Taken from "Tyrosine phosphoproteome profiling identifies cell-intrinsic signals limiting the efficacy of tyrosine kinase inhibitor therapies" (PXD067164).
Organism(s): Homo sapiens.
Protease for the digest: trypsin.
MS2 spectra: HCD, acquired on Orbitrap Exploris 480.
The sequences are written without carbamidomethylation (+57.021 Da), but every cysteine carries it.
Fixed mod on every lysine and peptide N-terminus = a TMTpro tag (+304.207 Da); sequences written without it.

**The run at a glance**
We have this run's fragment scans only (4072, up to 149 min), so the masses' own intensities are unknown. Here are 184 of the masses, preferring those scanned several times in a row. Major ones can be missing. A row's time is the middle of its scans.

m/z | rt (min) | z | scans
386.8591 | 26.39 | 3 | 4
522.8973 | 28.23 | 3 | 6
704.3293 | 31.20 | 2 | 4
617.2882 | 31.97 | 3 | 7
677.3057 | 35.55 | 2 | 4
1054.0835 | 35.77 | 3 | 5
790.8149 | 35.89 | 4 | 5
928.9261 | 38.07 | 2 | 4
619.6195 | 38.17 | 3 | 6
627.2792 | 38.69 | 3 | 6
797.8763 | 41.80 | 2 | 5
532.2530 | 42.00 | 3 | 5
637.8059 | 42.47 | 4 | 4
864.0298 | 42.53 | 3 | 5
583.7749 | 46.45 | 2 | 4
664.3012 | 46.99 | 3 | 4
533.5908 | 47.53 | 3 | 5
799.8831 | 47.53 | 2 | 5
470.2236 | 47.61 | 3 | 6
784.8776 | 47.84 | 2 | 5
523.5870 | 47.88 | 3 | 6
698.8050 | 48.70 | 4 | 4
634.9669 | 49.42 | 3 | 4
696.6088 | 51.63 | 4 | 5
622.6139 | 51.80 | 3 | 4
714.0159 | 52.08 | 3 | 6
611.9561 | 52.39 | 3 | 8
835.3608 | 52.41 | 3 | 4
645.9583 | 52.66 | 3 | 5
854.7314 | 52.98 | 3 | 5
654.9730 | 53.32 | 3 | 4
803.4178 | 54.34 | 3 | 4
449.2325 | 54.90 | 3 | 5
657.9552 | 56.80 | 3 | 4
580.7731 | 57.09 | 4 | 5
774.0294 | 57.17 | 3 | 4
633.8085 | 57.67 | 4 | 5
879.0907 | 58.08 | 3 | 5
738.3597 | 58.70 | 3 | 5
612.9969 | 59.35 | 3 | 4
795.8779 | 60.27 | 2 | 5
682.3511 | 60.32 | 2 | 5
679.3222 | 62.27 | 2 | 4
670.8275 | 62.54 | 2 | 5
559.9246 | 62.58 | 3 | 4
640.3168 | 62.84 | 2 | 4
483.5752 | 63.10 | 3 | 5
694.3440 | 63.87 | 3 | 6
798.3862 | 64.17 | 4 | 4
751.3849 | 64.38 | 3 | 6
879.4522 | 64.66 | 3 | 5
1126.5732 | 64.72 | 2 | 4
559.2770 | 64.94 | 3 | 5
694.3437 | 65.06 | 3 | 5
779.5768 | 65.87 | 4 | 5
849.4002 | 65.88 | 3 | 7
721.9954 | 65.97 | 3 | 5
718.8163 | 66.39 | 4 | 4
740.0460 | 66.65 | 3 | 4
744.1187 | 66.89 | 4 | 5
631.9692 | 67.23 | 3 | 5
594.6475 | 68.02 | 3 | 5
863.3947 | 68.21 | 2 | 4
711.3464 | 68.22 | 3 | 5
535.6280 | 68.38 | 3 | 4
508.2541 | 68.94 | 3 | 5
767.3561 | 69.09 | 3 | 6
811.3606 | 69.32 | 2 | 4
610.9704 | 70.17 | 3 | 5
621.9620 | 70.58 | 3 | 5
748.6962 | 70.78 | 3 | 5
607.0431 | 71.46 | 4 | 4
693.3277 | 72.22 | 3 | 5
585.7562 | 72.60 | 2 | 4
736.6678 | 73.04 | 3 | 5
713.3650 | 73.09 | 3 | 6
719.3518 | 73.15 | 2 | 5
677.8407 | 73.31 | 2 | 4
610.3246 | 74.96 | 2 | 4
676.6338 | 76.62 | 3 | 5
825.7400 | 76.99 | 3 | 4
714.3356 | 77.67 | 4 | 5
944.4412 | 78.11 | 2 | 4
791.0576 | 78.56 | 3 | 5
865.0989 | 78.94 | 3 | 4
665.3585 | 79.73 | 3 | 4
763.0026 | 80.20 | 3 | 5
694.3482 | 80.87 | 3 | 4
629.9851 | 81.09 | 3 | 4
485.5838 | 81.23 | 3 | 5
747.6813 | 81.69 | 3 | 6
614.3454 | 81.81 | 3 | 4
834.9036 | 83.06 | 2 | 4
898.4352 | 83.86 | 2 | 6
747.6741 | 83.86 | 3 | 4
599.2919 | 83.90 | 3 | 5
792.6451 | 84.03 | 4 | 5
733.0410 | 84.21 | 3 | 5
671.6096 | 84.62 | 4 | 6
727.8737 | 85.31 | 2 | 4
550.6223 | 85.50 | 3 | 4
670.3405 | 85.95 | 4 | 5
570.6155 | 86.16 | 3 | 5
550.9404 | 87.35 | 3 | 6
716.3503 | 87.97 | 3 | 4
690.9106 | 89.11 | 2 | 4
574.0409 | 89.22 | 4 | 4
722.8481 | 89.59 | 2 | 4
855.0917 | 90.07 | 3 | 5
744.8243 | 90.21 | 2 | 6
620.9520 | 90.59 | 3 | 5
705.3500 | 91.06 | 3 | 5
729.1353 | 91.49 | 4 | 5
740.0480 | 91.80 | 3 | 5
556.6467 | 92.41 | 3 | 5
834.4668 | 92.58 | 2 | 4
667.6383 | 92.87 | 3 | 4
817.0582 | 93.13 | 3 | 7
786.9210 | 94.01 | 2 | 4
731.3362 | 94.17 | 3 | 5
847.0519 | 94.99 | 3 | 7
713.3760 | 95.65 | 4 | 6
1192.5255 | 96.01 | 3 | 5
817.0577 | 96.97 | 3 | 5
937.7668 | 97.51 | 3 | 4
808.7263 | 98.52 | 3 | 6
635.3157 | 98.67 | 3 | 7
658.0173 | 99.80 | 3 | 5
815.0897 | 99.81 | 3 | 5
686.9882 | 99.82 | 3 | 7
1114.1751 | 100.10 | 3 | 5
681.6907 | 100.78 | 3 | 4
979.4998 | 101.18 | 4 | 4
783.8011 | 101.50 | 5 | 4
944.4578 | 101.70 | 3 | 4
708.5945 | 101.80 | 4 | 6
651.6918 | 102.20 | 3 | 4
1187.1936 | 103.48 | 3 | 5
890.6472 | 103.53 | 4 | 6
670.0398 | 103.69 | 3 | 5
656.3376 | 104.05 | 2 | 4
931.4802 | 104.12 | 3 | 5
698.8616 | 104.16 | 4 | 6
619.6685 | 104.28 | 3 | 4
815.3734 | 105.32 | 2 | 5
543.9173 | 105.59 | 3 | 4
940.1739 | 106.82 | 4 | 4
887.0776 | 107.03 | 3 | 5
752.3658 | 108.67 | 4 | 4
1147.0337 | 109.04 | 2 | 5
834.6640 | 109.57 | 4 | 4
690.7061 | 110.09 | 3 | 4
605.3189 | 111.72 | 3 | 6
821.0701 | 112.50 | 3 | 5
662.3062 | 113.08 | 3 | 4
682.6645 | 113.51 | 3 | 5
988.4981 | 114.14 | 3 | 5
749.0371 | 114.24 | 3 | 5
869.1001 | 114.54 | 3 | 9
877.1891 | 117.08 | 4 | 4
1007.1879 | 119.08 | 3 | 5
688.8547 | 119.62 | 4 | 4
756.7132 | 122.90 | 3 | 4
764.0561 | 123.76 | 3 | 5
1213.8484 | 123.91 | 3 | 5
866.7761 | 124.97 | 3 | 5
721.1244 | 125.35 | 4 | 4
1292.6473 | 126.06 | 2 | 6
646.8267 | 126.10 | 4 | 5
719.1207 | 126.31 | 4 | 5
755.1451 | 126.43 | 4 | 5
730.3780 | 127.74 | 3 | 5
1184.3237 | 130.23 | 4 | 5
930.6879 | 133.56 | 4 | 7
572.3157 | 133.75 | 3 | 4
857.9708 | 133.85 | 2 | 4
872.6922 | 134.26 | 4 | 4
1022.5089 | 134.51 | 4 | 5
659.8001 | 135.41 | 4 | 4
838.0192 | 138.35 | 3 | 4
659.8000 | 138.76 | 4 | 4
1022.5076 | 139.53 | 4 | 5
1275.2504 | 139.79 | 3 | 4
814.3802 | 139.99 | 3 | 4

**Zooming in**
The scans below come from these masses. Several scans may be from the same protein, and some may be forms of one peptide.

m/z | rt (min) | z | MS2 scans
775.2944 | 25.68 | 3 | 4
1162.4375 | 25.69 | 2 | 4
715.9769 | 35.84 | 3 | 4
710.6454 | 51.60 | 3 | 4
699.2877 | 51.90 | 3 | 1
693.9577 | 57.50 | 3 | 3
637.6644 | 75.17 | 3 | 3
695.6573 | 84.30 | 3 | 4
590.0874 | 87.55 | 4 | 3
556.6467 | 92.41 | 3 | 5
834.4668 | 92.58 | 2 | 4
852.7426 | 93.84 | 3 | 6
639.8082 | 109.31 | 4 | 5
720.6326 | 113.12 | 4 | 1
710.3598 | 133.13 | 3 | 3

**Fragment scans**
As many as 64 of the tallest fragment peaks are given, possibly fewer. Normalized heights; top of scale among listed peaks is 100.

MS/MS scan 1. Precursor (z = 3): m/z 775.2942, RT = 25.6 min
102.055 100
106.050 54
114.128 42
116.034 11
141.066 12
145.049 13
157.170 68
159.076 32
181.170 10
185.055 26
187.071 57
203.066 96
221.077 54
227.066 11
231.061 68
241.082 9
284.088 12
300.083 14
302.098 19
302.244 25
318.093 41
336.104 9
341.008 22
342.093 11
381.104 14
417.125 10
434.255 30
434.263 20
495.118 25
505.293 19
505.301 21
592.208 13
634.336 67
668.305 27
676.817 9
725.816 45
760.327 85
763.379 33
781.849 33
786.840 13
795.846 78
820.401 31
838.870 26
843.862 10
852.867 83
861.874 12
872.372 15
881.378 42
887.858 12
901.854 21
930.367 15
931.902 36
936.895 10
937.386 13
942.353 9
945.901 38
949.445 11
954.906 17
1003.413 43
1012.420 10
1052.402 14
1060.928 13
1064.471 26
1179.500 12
Putative peptide: EAEEGEDDRDS(ph)ANGEDDS
Probability: 0.99
Ion assignments: 102.055: Imm-E; 203.066: y2-H2O; 760.327: b11-H3PO4^2; 852.867: b13-H3PO4^2; 795.846: b12-H3PO4^2; 231.061: int. DD; 634.336: b3; 187.071: int. EG; 221.077: y2; 106.050: y1; 725.816: b10^2; 1003.413: b16-H3PO4^2; 881.378: b14-H3PO4^2; 318.093: y3-H2O; 945.901: b15-H3PO4^2; 763.379: b4; 159.076: int. EG-CO; 820.401: b5; 434.255: b1; 668.305: b9^2; 1064.471: b7; 901.854: b13^2; 505.293: b2; 302.098: int. GED; 930.367: b14^2; 1052.402: b16^2; 1060.928: b17-H3PO4^2; 1179.500: b8; 284.088: int. GED-H2O; 949.445: b6; 417.125: int. GEDD; 336.104: y3

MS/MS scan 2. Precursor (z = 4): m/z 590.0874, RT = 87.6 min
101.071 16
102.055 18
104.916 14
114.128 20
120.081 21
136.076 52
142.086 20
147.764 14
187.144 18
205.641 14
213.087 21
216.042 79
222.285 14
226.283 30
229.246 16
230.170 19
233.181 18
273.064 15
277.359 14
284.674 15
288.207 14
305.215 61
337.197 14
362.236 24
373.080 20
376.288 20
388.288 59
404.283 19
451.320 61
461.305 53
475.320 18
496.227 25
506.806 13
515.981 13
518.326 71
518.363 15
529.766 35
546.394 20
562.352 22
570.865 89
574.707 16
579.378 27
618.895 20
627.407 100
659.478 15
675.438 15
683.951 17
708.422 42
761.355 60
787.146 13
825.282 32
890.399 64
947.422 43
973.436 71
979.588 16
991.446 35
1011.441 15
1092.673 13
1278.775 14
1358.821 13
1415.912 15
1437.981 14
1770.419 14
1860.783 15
Putative peptide: GVGY(ph)ETILKEQK
Probability: 0.99
Ion assignments: 627.407: y5^2; 570.865: y4^2; 216.042: Imm-Y(ph); 518.326: b3; 973.436: b6-H2O; 890.399: b5; 451.320: y1; 305.215: intact tag; 761.355: b4; 461.305: b2; 136.076: Imm-Y; 708.422: y3; 991.446: b6; 579.378: y2; 362.236: b1; 562.352: y2-NH3; 546.394: int. LK; 618.895: y5-NH3^2; 373.080: int. Y(ph)E; 102.055: Imm-E; 683.951: y6^2; 101.071: Imm-Q; 675.438: y6-NH3^2; 659.478: int. ILK

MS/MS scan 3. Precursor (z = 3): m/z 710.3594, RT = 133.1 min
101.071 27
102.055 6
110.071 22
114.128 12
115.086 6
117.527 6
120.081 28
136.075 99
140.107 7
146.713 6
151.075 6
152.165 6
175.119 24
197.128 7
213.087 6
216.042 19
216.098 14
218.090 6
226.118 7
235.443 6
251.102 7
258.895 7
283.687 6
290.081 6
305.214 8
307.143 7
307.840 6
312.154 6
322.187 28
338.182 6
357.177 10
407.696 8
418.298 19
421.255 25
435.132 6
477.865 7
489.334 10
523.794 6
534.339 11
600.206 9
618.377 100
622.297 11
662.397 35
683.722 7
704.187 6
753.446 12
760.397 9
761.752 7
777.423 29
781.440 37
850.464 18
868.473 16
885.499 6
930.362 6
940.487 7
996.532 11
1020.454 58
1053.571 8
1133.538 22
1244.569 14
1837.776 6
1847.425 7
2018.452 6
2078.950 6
Putative peptide: IAEYSQLY(ph)DQIVFR
Probability: 0.99
Ion assignments: 618.377: b3; 136.075: Imm-Y; 1020.454: y7; 781.440: b4; 662.397: y5; 777.423: y6; 120.081: Imm-F; 322.187: y2; 101.071: Imm-Q; 421.255: y3; 175.119: y1; 1133.538: y8; 418.298: b1; 216.042: Imm-Y(ph); 850.464: b5-H2O; 868.473: b5; 216.098: int. SQ; 1244.569: y9-NH3; 753.446: a4; 534.339: y4; 996.532: b6; 622.297: y9-H2O^2; 489.334: b2; 357.177: int. DQI; 600.206: int. QLY(ph)D; 760.397: y6-NH3; 305.214: intact tag; 251.102: int. YS; 102.055: Imm-E

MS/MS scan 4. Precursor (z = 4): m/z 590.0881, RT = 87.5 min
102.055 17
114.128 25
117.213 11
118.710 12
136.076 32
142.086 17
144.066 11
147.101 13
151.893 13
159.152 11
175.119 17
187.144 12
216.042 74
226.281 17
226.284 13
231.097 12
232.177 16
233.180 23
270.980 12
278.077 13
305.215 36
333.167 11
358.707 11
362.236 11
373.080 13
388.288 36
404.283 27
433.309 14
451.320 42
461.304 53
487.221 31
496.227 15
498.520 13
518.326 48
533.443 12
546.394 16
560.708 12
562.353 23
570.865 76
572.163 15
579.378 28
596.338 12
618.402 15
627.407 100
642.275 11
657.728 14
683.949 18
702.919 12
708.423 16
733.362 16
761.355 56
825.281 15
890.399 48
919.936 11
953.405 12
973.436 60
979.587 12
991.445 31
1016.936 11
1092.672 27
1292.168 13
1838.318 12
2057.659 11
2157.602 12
Same precursor as scan 2 and at about the same time. Recurring here: that scan's b5, b6, y1, y2, y3, y4^2, y5^2 and y6^2.
Putative peptide: GVGY(ph)ETILKEQK
Probability: 0.99
Ion assignments: 627.407: y5^2; 570.865: y4^2; 216.042: Imm-Y(ph); 973.436: b6-H2O; 761.355: b4; 461.304: b2; 518.326: b3; 890.399: b5; 451.320: y1; 305.215: intact tag; 136.076: Imm-Y; 991.445: b6; 579.378: y2; 562.353: y2-NH3; 683.949: y6^2; 102.055: Imm-E; 708.423: y3; 733.362: a4; 546.394: int. LK; 618.402: y5-H2O^2; 433.309: a2; 373.080: int. Y(ph)E; 231.097: int. ET; 362.236: b1

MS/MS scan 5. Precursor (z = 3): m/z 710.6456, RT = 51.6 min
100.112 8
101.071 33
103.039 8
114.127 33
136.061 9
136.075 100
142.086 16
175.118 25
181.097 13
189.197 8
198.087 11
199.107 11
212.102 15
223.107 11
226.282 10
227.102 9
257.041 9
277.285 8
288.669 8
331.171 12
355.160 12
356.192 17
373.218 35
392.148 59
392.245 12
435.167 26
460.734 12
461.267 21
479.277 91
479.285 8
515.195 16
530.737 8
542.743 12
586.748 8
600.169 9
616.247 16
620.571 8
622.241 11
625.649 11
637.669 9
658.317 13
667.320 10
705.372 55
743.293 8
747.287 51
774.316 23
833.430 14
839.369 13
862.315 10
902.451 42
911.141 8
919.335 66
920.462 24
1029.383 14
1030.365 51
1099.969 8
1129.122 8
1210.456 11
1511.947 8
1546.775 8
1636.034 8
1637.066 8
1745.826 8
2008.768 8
Putative peptide: SSPEQSYQGDMY(ph)PTR
Probability: 0.99
Ion assignments: 136.075: Imm-Y; 479.277: b2; 919.335: y7; 705.372: b4; 747.287: y5; 1030.365: y8-NH3; 902.451: b6-H2O; 373.218: y3; 101.071: Imm-Q; 175.118: y1; 920.462: b6; 461.267: b2-H2O; 356.192: y3-NH3; 515.195: y8-H2O^2; 616.247: y4; 1029.383: y8-H2O; 833.430: b5; 181.097: int. PT-H2O; 355.160: int. PEQ; 392.245: b1; 199.107: int. PT; 1210.456: y9; 862.315: y6; 227.102: int. PE

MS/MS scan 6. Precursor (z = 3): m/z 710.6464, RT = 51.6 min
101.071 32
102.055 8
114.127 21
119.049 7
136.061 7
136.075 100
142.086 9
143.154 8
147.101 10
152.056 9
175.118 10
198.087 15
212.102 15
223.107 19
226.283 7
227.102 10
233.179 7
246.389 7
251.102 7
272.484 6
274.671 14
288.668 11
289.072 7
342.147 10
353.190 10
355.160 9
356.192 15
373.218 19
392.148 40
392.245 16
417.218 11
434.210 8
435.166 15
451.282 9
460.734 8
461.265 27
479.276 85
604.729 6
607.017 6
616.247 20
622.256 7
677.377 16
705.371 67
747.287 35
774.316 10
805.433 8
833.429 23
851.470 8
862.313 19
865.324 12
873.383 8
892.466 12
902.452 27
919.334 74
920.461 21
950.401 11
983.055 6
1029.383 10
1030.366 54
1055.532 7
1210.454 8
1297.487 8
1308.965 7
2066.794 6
The same precursor as scan 5 and at about the same time. Recurring here: scan 5's b6, y1, y3, y4, y5, y6, y7 and y9.
Putative peptide: SSPEQSYQGDMY(ph)PTR
Probability: 0.99
Ion assignments: 136.075: Imm-Y; 479.276: b2; 919.334: y7; 705.371: b4; 1030.366: y8-NH3; 747.287: y5; 101.071: Imm-Q; 461.265: b2-H2O; 902.452: b6-H2O; 833.429: b5; 920.461: b6; 616.247: y4; 223.107: int. SY-CO; 373.218: y3; 862.313: y6; 392.245: b1; 677.377: a4; 356.192: y3-NH3; 892.466: a6; 227.102: int. PE; 175.118: y1; 1029.383: y8-H2O; 355.160: int. PEQ; 451.282: a2; 805.433: a5; 102.055: Imm-E; 1210.454: y9; 1297.487: y10; 251.102: int. SY

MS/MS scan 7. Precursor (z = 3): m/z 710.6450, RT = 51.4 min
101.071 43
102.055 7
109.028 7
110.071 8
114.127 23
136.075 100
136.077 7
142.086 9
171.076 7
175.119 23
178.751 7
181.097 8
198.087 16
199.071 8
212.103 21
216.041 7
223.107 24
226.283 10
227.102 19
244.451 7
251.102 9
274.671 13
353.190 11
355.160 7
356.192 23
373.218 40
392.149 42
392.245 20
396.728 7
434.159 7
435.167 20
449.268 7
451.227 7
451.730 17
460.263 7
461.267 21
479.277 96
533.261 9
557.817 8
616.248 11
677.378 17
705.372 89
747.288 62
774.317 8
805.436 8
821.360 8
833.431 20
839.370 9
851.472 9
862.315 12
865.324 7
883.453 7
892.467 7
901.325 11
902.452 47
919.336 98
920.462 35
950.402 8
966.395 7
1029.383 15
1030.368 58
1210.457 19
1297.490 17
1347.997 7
Same precursor as scan 5 and at about the same time. Shared peaks include scan 5's b6, y1, y3, y4, y5, y6, y7 and y9.
Putative peptide: SSPEQSYQGDMY(ph)PTR
Probability: 0.99
Ion assignments: 136.075: Imm-Y; 919.336: y7; 479.277: b2; 705.372: b4; 747.288: y5; 1030.368: y8-NH3; 902.452: b6-H2O; 101.071: Imm-Q; 373.218: y3; 920.462: b6; 223.107: int. SY-CO; 175.119: y1; 356.192: y3-NH3; 461.267: b2-H2O; 392.245: b1; 833.431: b5; 1210.457: y9; 227.102: int. PE; 1297.490: y10; 677.378: a4; 1029.383: y8-H2O; 862.315: y6; 901.325: y7-H2O; 616.248: y4; 251.102: int. SY; 805.436: a5; 355.160: int. PEQ; 892.467: a6; 216.041: Imm-Y(ph); 102.055: Imm-E

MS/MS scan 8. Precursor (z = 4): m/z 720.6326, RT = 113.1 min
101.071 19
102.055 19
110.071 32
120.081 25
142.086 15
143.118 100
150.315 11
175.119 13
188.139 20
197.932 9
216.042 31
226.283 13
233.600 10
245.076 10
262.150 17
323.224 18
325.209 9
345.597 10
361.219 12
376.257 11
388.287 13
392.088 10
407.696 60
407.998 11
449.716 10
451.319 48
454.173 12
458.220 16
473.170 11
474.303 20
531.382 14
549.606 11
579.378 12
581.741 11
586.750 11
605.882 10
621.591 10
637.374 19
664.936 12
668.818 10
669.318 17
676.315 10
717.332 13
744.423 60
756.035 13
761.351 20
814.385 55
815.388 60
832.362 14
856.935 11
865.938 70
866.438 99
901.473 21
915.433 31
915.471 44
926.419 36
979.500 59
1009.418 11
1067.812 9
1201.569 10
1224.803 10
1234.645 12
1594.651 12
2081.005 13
Putative peptide: LLLSEEQRVDY(ph)VQVDEQK
Probability: 0.90
Ion assignments: 866.438: b11^2+i; 865.938: b11^2; 744.423: b10^2; 979.500: b13^2; 451.319: y1; 915.471: b12^2; 216.042: Imm-Y(ph); 101.071: Imm-Q; 637.374: b8^2; 102.055: Imm-E; 531.382: b2; 579.378: y2; 856.935: b11-H2O^2

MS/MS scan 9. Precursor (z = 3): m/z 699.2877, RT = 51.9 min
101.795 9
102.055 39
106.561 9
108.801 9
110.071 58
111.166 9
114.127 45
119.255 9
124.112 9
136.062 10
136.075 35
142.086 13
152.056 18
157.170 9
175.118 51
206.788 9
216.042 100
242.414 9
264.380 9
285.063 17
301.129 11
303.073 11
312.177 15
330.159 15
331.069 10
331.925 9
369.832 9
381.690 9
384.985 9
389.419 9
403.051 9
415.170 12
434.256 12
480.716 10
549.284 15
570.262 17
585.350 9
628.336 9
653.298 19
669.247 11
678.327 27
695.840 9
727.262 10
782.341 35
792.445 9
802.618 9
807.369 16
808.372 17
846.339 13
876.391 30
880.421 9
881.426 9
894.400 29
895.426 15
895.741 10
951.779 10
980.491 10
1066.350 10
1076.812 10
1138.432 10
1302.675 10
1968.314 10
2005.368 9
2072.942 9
Putative peptide: EDEESY(ph)IEM(ox)EEHR
Probability: 0.99
Ion assignments: 216.042: Imm-Y(ph); 110.071: Imm-H; 175.118: y1; 102.055: Imm-E; 136.075: Imm-Y; 782.341: y6-CH4SO; 876.391: b5-H2O; 894.400: b5; 678.327: b3; 653.298: y5-CH4SO; 570.262: y4; 807.369: b4; 549.284: b2; 312.177: y2; 895.426: y7-CH4SO; 846.339: y6; 434.256: b1

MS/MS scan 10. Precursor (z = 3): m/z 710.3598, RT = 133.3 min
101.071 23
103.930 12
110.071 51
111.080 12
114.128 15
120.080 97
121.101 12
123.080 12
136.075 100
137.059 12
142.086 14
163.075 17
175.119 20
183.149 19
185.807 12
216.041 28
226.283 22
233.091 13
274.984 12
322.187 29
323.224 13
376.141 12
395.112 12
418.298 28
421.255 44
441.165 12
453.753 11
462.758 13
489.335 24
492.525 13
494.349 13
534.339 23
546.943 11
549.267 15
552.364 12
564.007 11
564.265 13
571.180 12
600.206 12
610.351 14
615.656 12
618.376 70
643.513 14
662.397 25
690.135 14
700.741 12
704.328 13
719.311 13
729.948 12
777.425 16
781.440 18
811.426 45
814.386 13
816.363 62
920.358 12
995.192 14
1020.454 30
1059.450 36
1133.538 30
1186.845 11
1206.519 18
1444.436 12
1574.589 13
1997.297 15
Same precursor as scan 3 and at about the same time. Shared peaks include that scan's y1, y2, y3, y4, y5, y6, y7 and y8.
Putative peptide: IAEYSQLY(ph)DQIVFR
Probability: 0.99
Ion assignments: 136.075: Imm-Y; 120.080: Imm-F; 618.376: b3; 421.255: y3; 1020.454: y7; 1133.538: y8; 322.187: y2; 418.298: b1; 216.041: Imm-Y(ph); 662.397: y5; 489.335: b2; 101.071: Imm-Q; 534.339: y4; 175.119: y1; 781.440: b4; 777.425: y6; 600.206: int. QLY(ph)D

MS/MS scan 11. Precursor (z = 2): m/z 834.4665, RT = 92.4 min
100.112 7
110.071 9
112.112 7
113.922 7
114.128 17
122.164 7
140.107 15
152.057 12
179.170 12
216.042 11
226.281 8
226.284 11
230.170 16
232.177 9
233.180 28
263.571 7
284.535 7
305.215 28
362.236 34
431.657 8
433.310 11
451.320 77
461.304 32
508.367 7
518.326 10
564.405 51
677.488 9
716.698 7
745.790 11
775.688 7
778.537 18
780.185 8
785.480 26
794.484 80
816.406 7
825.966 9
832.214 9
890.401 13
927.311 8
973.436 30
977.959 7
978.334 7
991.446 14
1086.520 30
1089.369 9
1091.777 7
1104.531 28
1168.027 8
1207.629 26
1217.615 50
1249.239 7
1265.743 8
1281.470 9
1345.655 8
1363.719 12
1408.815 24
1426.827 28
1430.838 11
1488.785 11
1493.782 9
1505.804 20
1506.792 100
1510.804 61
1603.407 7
Compared with scan 2, this peptide measures about 689.40 Da lighter. Shared peaks include scan 2's b1, b2, b3, b5, b6 and y1.
Putative peptide: GVGY(ph)ETILK
Probability: 0.99
Ion assignments: 451.320: y1; 564.405: y2; 1217.615: b8; 362.236: b1; 461.304: b2; 1086.520: b7-H2O; 973.436: b6-H2O; 305.215: intact tag; 1104.531: b7; 785.480: parent-H3PO4^2; 1207.629: y7; 778.537: y4; 991.446: b6; 890.401: b5; 433.310: a2; 216.042: Imm-Y(ph); 518.326: b3; 677.488: y3

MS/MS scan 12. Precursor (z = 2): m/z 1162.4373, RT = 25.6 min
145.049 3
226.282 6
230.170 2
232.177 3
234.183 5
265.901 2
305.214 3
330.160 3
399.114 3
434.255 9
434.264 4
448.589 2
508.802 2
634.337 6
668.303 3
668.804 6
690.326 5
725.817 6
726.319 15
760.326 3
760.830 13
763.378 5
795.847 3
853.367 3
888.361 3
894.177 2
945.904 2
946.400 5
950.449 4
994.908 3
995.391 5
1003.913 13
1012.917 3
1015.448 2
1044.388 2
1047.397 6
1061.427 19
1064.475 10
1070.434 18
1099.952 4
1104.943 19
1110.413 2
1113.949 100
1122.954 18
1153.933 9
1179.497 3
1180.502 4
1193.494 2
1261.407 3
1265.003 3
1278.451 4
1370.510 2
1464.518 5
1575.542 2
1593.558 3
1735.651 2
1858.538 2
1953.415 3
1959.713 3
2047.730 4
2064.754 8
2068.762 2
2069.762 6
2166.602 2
The same neutral mass as scan 1, in a different charge state and at about the same time. Recurring here: that scan's b1, b3, b4, b7, b8, b9^2 and b10^2.
Putative peptide: EAEEGEDDRDS(ph)ANGEDDS
Probability: 0.90
Ion assignments: 1064.475: b7; 434.255: b1; 1153.933: parent-NH3^2; 1047.397: y10-H3PO4; 634.337: b3; 725.817: b10^2; 946.400: b15-H3PO4^2+i; 763.378: b4; 668.303: b9^2; 795.847: b12-H3PO4^2; 305.214: intact tag; 1179.497: b8; 760.326: b11-H3PO4^2; 945.904: b15-H3PO4^2

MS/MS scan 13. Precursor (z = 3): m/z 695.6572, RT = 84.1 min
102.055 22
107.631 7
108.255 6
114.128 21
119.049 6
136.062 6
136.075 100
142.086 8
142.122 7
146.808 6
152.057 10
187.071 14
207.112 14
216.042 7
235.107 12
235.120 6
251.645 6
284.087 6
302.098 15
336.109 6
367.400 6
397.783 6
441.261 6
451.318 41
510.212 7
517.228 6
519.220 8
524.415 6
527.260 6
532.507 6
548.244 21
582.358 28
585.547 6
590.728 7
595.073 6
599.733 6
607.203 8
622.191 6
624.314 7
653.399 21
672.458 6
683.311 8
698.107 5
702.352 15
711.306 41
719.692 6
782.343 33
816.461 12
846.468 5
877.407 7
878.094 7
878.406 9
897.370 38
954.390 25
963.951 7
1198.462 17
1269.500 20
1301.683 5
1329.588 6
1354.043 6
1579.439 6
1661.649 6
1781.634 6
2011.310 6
Putative peptide: Y(ph)YADGEDAYAMK
Probability: 0.99
Ion assignments: 136.075: Imm-Y; 451.318: y1; 711.306: b2; 897.370: b4; 782.343: b3; 582.358: y2; 954.390: b5; 102.055: Imm-E; 548.244: b1; 653.399: y3; 1269.500: b8; 1198.462: b7; 302.098: int. DGE; 187.071: int. AD; 207.112: int. YA-CO; 816.461: y4; 235.107: int. YA; 683.311: a2; 216.042: Imm-Y(ph); 284.087: int. DGE-H2O

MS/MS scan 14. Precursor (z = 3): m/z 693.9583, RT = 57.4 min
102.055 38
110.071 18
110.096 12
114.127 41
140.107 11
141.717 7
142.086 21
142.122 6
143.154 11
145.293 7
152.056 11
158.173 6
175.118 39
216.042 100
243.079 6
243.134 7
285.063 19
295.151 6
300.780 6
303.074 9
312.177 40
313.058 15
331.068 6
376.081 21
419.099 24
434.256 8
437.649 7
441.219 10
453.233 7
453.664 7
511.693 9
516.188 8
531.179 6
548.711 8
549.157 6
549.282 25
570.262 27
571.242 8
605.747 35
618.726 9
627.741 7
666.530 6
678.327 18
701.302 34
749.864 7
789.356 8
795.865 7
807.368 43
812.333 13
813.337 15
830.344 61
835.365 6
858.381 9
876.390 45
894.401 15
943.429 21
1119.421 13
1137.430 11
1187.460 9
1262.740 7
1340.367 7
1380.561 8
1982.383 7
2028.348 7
Compared with scan 9, the neutral mass is about 15.99 Da lighter. Recurring here: that scan's b1, b2, b3, b4, b5, y1, y2 and y4. Moved by the same mass: that scan's y6 to 830.344.
Putative peptide: EDEESY(ph)IEMEEHR
Probability: 0.99
Ion assignments: 216.042: Imm-Y(ph); 830.344: y6; 876.390: b5-H2O; 807.368: b4; 312.177: y2; 175.118: y1; 102.055: Imm-E; 701.302: y5; 570.262: y4; 549.282: b2; 943.429: y7; 678.327: b3; 110.071: Imm-H; 313.058: int. SY(ph)-H2O; 894.401: b5; 812.333: y6-H2O; 1119.421: b6-H2O; 1137.430: b6; 441.219: y3; 303.074: int. SY(ph)-CO; 434.256: b1; 789.356: b4-H2O; 243.134: int. IE; 331.068: int. SY(ph); 295.151: y2-NH3

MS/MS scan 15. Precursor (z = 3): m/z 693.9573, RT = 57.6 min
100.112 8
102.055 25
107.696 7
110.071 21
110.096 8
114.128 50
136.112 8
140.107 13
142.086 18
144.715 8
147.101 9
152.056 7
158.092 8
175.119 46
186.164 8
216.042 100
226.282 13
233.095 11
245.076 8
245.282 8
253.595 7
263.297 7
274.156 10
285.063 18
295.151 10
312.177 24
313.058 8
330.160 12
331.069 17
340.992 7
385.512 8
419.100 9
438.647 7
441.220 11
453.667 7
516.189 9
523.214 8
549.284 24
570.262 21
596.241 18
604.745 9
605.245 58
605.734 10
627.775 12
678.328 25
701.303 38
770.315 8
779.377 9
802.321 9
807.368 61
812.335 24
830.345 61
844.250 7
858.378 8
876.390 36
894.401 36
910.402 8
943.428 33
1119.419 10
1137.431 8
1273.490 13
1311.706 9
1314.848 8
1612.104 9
The same precursor as scan 14 and at about the same time. Shared peaks include scan 14's b6, y1, y2, y3, y4, y5, y6 and y7.
Putative peptide: EDEESY(ph)IEMEEHR
Probability: 0.99
Ion assignments: 216.042: Imm-Y(ph); 830.345: y6; 807.368: b4; 175.119: y1; 701.303: y5; 876.390: b5-H2O; 894.401: b5; 943.428: y7; 102.055: Imm-E; 678.328: b3; 812.335: y6-H2O; 549.284: b2; 312.177: y2; 110.071: Imm-H; 570.262: y4; 331.069: int. SY(ph); 1273.490: y9; 441.220: y3; 295.151: y2-NH3; 1119.419: b6-H2O; 779.377: a4; 1137.431: b6; 313.058: int. SY(ph)-H2O; 158.092: y1-NH3; 245.076: int. DE

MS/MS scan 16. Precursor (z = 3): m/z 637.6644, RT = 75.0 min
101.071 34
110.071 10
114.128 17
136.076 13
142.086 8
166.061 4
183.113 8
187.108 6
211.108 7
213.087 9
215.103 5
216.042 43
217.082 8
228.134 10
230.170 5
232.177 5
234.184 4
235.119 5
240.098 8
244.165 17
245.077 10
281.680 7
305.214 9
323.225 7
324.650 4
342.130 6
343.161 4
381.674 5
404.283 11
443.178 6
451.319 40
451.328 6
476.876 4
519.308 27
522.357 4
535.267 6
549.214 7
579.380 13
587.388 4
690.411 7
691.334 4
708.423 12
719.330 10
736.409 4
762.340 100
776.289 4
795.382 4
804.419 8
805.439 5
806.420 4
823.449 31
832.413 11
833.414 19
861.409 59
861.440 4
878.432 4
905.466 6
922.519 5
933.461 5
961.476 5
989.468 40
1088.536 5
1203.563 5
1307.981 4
Putative peptide: VDY(ph)VQVDEQK
Probability: 0.99
Ion assignments: 762.340: b3; 861.409: b4; 216.042: Imm-Y(ph); 989.468: b5; 451.319: y1; 101.071: Imm-Q; 823.449: y4; 519.308: b2; 833.414: a4; 136.076: Imm-Y; 579.380: y2; 708.423: y3; 404.283: b1; 228.134: int. VQ; 245.077: int. DE; 305.214: intact tag; 217.082: int. DE-CO; 281.680: y2-NH3^2; 690.411: y3-H2O; 187.108: int. VD-CO; 215.103: int. VD; 1203.563: b7; 961.476: a5; 805.439: y4-H2O; 922.519: y5; 1088.536: b6; 806.420: y4-NH3; 343.161: int. QVD

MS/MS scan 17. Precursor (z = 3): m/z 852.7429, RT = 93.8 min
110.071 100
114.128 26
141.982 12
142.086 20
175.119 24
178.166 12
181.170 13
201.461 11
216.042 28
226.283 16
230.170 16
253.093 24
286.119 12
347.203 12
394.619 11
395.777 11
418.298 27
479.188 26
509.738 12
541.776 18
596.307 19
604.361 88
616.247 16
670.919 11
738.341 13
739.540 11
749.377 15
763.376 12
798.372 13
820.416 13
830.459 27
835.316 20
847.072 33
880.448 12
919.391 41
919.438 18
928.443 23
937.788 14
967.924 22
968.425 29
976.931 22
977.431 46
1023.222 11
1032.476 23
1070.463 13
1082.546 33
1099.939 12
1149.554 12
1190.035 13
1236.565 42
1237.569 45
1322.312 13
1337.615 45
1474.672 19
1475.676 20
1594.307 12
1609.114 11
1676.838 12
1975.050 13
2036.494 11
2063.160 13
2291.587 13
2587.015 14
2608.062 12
Putative peptide: IADPEHDHTGFLTEY(ph)VATR
Probability: 0.99
Ion assignments: 110.071: Imm-H; 604.361: b3; 977.431: y16^2+i; 1237.569: y10+i; 1337.615: y11; 1236.565: y10; 919.391: y7; 1082.546: b7; 847.072: parent-NH3^3; 968.425: y16-NH3^2; 216.042: Imm-Y(ph); 418.298: b1; 830.459: b5; 479.188: int. DPEH; 253.093: int. HD; 175.119: y1; 1032.476: y8; 976.931: y16^2; 967.924: y16-H2O^2; 1475.676: y12+i; 1474.672: y12; 541.776: b7^2; 616.247: int. PEHDH; 347.203: y3

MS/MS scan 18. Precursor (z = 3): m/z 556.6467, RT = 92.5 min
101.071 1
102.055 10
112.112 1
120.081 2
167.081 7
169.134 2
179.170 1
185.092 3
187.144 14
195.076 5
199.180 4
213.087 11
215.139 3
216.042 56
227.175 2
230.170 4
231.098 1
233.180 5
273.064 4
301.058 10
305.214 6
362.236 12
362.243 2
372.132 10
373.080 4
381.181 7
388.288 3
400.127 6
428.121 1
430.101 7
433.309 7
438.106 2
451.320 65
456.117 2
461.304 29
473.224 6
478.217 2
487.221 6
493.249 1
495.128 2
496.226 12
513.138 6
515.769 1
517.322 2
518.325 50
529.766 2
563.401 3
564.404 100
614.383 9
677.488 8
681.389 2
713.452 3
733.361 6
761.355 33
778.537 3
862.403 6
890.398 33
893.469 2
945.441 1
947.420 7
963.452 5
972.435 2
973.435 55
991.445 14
The same neutral mass as scan 11, in a different charge state and at about the same time. The peaks in common include scan 11's b2, b3, b5, b6, y1, y2, y3 and y4.
Putative peptide: GVGY(ph)ETILK
Probability: 0.99
Ion assignments: 564.404: y2; 451.320: y1; 216.042: Imm-Y(ph); 973.435: b6-H2O; 518.325: b3; 761.355: b4; 890.398: b5; 461.304: b2; 991.445: b6; 187.144: int. TI-CO; 362.236: b1; 213.087: int. ET-H2O; 102.055: Imm-E; 301.058: int. GY(ph); 677.488: y3; 430.101: int. GY(ph)E; 433.309: a2; 862.403: a5; 305.214: intact tag; 733.361: a4; 400.127: int. VGY(ph); 963.452: a6; 199.180: int. IL-CO; 373.080: int. Y(ph)E; 273.064: int. GY(ph)-CO; 778.537: y4; 215.139: int. TI; 227.175: int. IL; 231.098: int. ET

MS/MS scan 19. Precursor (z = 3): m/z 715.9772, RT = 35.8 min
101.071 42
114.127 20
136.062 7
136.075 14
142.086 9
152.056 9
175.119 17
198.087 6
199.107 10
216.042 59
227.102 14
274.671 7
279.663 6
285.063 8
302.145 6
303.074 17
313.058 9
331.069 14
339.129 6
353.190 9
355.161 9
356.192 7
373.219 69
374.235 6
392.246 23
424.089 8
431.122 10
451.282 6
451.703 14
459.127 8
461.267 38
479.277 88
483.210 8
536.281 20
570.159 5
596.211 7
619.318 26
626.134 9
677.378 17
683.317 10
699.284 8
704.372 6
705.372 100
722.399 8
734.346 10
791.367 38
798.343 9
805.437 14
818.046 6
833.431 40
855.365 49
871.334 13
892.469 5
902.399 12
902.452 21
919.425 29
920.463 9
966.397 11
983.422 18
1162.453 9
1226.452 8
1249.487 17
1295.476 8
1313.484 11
Relative to scan 6, the neutral mass is about 15.99 Da heavier. Recurring here: that scan's b1, b2, b4, b5, b6, y1 and y3. Shifted by that mass: scan 6's y9 to 1226.452, y10 to 1313.484.
Putative peptide: SSPEQSY(ph)QGDM(ox)YPTR
Probability: 0.99
Ion assignments: 705.372: b4; 479.277: b2; 373.219: y3; 216.042: Imm-Y(ph); 855.365: y7; 101.071: Imm-Q; 833.431: b5; 461.267: b2-H2O; 791.367: y7-CH4SO; 919.425: y8-CH4SO; 619.318: y5-CH4SO; 392.246: b1; 902.452: b6-H2O; 536.281: y4; 983.422: y8; 175.119: y1; 677.378: a4; 1249.487: y10-CH4SO; 303.074: int. SY(ph)-CO; 136.075: Imm-Y; 331.069: int. SY(ph); 227.102: int. PE; 805.437: a5; 1313.484: y10; 966.397: y8-NH3; 734.346: y6-CH4SO; 683.317: y5; 199.107: int. PT; 1162.453: y9-CH4SO; 798.343: y6; 313.058: int. SY(ph)-H2O; 355.161: int. PEQ; 920.463: b6; 1226.452: y9; 1295.476: y10-H2O; 483.210: y8-H2O^2; 459.127: int. QSY(ph); 356.192: y3-NH3; 451.282: a2; 892.469: a6

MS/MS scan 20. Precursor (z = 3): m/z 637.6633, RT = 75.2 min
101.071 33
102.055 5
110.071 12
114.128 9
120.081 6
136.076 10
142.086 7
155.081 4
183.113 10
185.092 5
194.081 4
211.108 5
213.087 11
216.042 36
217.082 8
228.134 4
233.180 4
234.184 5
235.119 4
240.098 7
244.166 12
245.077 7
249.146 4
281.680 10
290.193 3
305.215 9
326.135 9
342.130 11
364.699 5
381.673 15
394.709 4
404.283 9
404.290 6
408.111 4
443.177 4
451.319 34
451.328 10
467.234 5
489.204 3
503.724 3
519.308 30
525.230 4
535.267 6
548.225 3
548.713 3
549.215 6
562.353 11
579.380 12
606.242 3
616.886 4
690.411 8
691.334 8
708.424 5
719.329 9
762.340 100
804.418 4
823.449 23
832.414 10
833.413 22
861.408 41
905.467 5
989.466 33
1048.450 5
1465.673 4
The same precursor as scan 16 and at about the same time. Recurring here: that scan's b2, b3, b4, b5, y1, y2, y3 and y4.
Putative peptide: VDY(ph)VQVDEQK
Probability: 0.99
Ion assignments: 762.340: b3; 861.408: b4; 216.042: Imm-Y(ph); 451.319: y1; 989.466: b5; 101.071: Imm-Q; 519.308: b2; 823.449: y4; 833.413: a4; 579.380: y2; 562.353: y2-NH3; 136.076: Imm-Y; 281.680: y2-NH3^2; 305.215: intact tag; 404.283: b1; 690.411: y3-H2O; 217.082: int. DE-CO; 245.077: int. DE; 708.424: y3; 102.055: Imm-E; 228.134: int. VQ; 290.193: y2^2

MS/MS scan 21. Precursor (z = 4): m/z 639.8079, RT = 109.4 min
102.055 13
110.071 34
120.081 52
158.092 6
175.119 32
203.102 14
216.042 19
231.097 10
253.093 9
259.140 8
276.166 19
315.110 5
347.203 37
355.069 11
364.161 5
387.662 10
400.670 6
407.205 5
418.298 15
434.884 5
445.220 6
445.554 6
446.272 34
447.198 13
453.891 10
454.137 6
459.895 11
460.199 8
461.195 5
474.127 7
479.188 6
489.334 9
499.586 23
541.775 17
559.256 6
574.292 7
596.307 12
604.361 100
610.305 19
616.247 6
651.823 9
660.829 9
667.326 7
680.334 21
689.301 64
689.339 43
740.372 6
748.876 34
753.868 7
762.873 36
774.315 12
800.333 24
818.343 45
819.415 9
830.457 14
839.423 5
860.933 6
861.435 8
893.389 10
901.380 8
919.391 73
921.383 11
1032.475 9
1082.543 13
Same neutral mass as scan 17, in a different charge state, but 16 min later. The peaks in common include scan 17's b3, b5, b7, b7^2, y1, y3, y7 and y8.
Putative peptide: IADPEHDHTGFLTEY(ph)VATR
Probability: 0.99
Ion assignments: 604.361: b3; 919.391: y7; 689.301: y5; 120.081: Imm-F; 818.343: y6; 689.339: b10^2; 347.203: y3; 762.873: b11^2; 446.272: y4; 110.071: Imm-H; 175.119: y1; 800.333: y6-H2O; 680.334: b10-H2O^2; 610.305: b8^2; 216.042: Imm-Y(ph); 276.166: y2; 541.775: b7^2; 418.298: b1; 830.457: b5; 203.102: int. TE-CO; 102.055: Imm-E; 1082.543: b7; 459.895: b10^3; 231.097: int. TE; 651.823: b9-H2O^2; 253.093: int. HD; 819.415: b12^2; 660.829: b9^2; 1032.475: y8; 489.334: b2; 259.140: y2-NH3; 460.199: y7^2; 901.380: y7-H2O; 861.435: b13-H2O^2+i; 753.868: b11-H2O^2; 474.127: int. TEY(ph); 616.247: int. PEHDH; 158.092: y1-NH3; 860.933: b13-H2O^2; 479.188: int. DPEH; 400.670: y6-H2O^2; 407.205: b8^3; 364.161: int. PEH

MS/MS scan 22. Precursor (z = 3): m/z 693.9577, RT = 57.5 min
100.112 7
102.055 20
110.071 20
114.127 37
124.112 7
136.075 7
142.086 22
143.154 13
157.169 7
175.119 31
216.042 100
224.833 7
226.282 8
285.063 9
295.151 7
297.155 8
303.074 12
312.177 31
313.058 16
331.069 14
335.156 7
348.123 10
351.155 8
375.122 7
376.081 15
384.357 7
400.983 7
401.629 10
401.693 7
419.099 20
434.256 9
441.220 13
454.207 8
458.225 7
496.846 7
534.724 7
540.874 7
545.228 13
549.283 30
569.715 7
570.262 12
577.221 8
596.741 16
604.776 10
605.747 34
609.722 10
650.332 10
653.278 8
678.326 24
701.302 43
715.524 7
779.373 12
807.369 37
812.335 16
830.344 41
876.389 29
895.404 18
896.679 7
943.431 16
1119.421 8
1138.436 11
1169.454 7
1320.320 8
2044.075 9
Same precursor as scan 15 and at about the same time. Recurring here: scan 15's b4, y1, y2, y3, y4, y5, y6 and y7.
Putative peptide: EDEESY(ph)IEMEEHR
Probability: 0.95
Ion assignments: 216.042: Imm-Y(ph); 701.302: y5; 830.344: y6; 807.369: b4; 175.119: y1; 312.177: y2; 549.283: b2; 876.389: b5-H2O; 678.326: b3; 110.071: Imm-H; 102.055: Imm-E; 313.058: int. SY(ph)-H2O; 812.335: y6-H2O; 943.431: y7; 331.069: int. SY(ph); 441.220: y3; 570.262: y4; 779.373: a4; 303.074: int. SY(ph)-CO; 650.332: a3; 434.256: b1; 351.155: y5^2; 1119.421: b6-H2O; 295.151: y2-NH3; 136.075: Imm-Y

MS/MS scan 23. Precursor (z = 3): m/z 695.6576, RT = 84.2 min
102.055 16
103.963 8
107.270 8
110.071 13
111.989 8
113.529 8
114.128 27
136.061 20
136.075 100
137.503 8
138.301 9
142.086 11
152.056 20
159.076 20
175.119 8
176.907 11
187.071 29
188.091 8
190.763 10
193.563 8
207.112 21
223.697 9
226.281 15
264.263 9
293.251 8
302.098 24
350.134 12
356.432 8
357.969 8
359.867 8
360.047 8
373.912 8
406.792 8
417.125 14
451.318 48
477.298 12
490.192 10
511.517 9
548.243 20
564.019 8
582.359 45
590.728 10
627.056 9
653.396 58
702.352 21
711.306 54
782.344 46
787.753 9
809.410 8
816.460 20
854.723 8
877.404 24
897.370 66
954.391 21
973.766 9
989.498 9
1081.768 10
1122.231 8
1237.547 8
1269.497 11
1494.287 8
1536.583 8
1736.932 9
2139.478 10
Same precursor as scan 13 and at about the same time. Shared peaks include scan 13's b3, b4, b5, b8, y1, y2, y3 and y4.
Putative peptide: Y(ph)YADGEDAYAMK
Probability: 0.98
Ion assignments: 136.075: Imm-Y; 897.370: b4; 653.396: y3; 711.306: b2; 451.318: y1; 782.344: b3; 582.359: y2; 187.071: int. AD; 302.098: int. DGE; 954.391: b5; 548.243: b1; 159.076: int. AD-CO; 816.460: y4; 102.055: Imm-E; 417.125: int. DGED; 350.134: int. YAD; 1269.497: b8

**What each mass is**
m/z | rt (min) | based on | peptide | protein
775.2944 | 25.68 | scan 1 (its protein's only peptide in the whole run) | EAEEGEDDRDS(ph)ANGEDDS | HNRNPC (rests on one peptide)
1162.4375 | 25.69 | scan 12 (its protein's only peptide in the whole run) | EAEEGEDDRDS(ph)ANGEDDS | HNRNPC (rests on one peptide)
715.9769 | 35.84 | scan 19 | SSPEQSY(ph)QGDM(ox)YPTR | GPRC5C
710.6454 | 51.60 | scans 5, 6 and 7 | SSPEQSYQGDMY(ph)PTR | GPRC5C
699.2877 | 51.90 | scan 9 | EDEESY(ph)IEM(ox)EEHR | GAB3
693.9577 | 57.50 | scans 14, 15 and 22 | EDEESY(ph)IEMEEHR | GAB3
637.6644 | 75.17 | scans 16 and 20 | VDY(ph)VQVDEQK | GAB3
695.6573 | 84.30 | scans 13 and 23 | Y(ph)YADGEDAYAMK | NAA10 (or a close relative)
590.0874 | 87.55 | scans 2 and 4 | GVGY(ph)ETILKEQK | GPRC5C
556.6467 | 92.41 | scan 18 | GVGY(ph)ETILK | GPRC5C
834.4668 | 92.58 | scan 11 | GVGY(ph)ETILK | GPRC5C
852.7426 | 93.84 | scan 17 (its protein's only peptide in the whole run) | IADPEHDHTGFLTEY(ph)VATR | MAPK3 (rests on one peptide)
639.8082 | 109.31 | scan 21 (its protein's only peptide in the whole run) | IADPEHDHTGFLTEY(ph)VATR | MAPK3 (rests on one peptide)
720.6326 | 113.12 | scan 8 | LLLSEEQRVDY(ph)VQVDEQK | GAB3
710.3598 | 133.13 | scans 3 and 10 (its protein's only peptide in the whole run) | IAEYSQLY(ph)DQIVFR | PLEKHG1 (rests on one peptide)

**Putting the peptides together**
- Scans 2, 4, 5, 6, 7, 11, 18 and 19: 3 peptides of G-protein coupled receptor family C group 5 member C (GPRC5C, Q9NQ84). These scans cover residues 306-332 of its 441 residues.
- Scans 8, 9, 14, 15, 16, 20 and 22: 3 peptides of GRB2-associated-binding protein 3 (GAB3, Q8WWW8). These scans cover residues 501-513 and 550-567 of its 586 residues.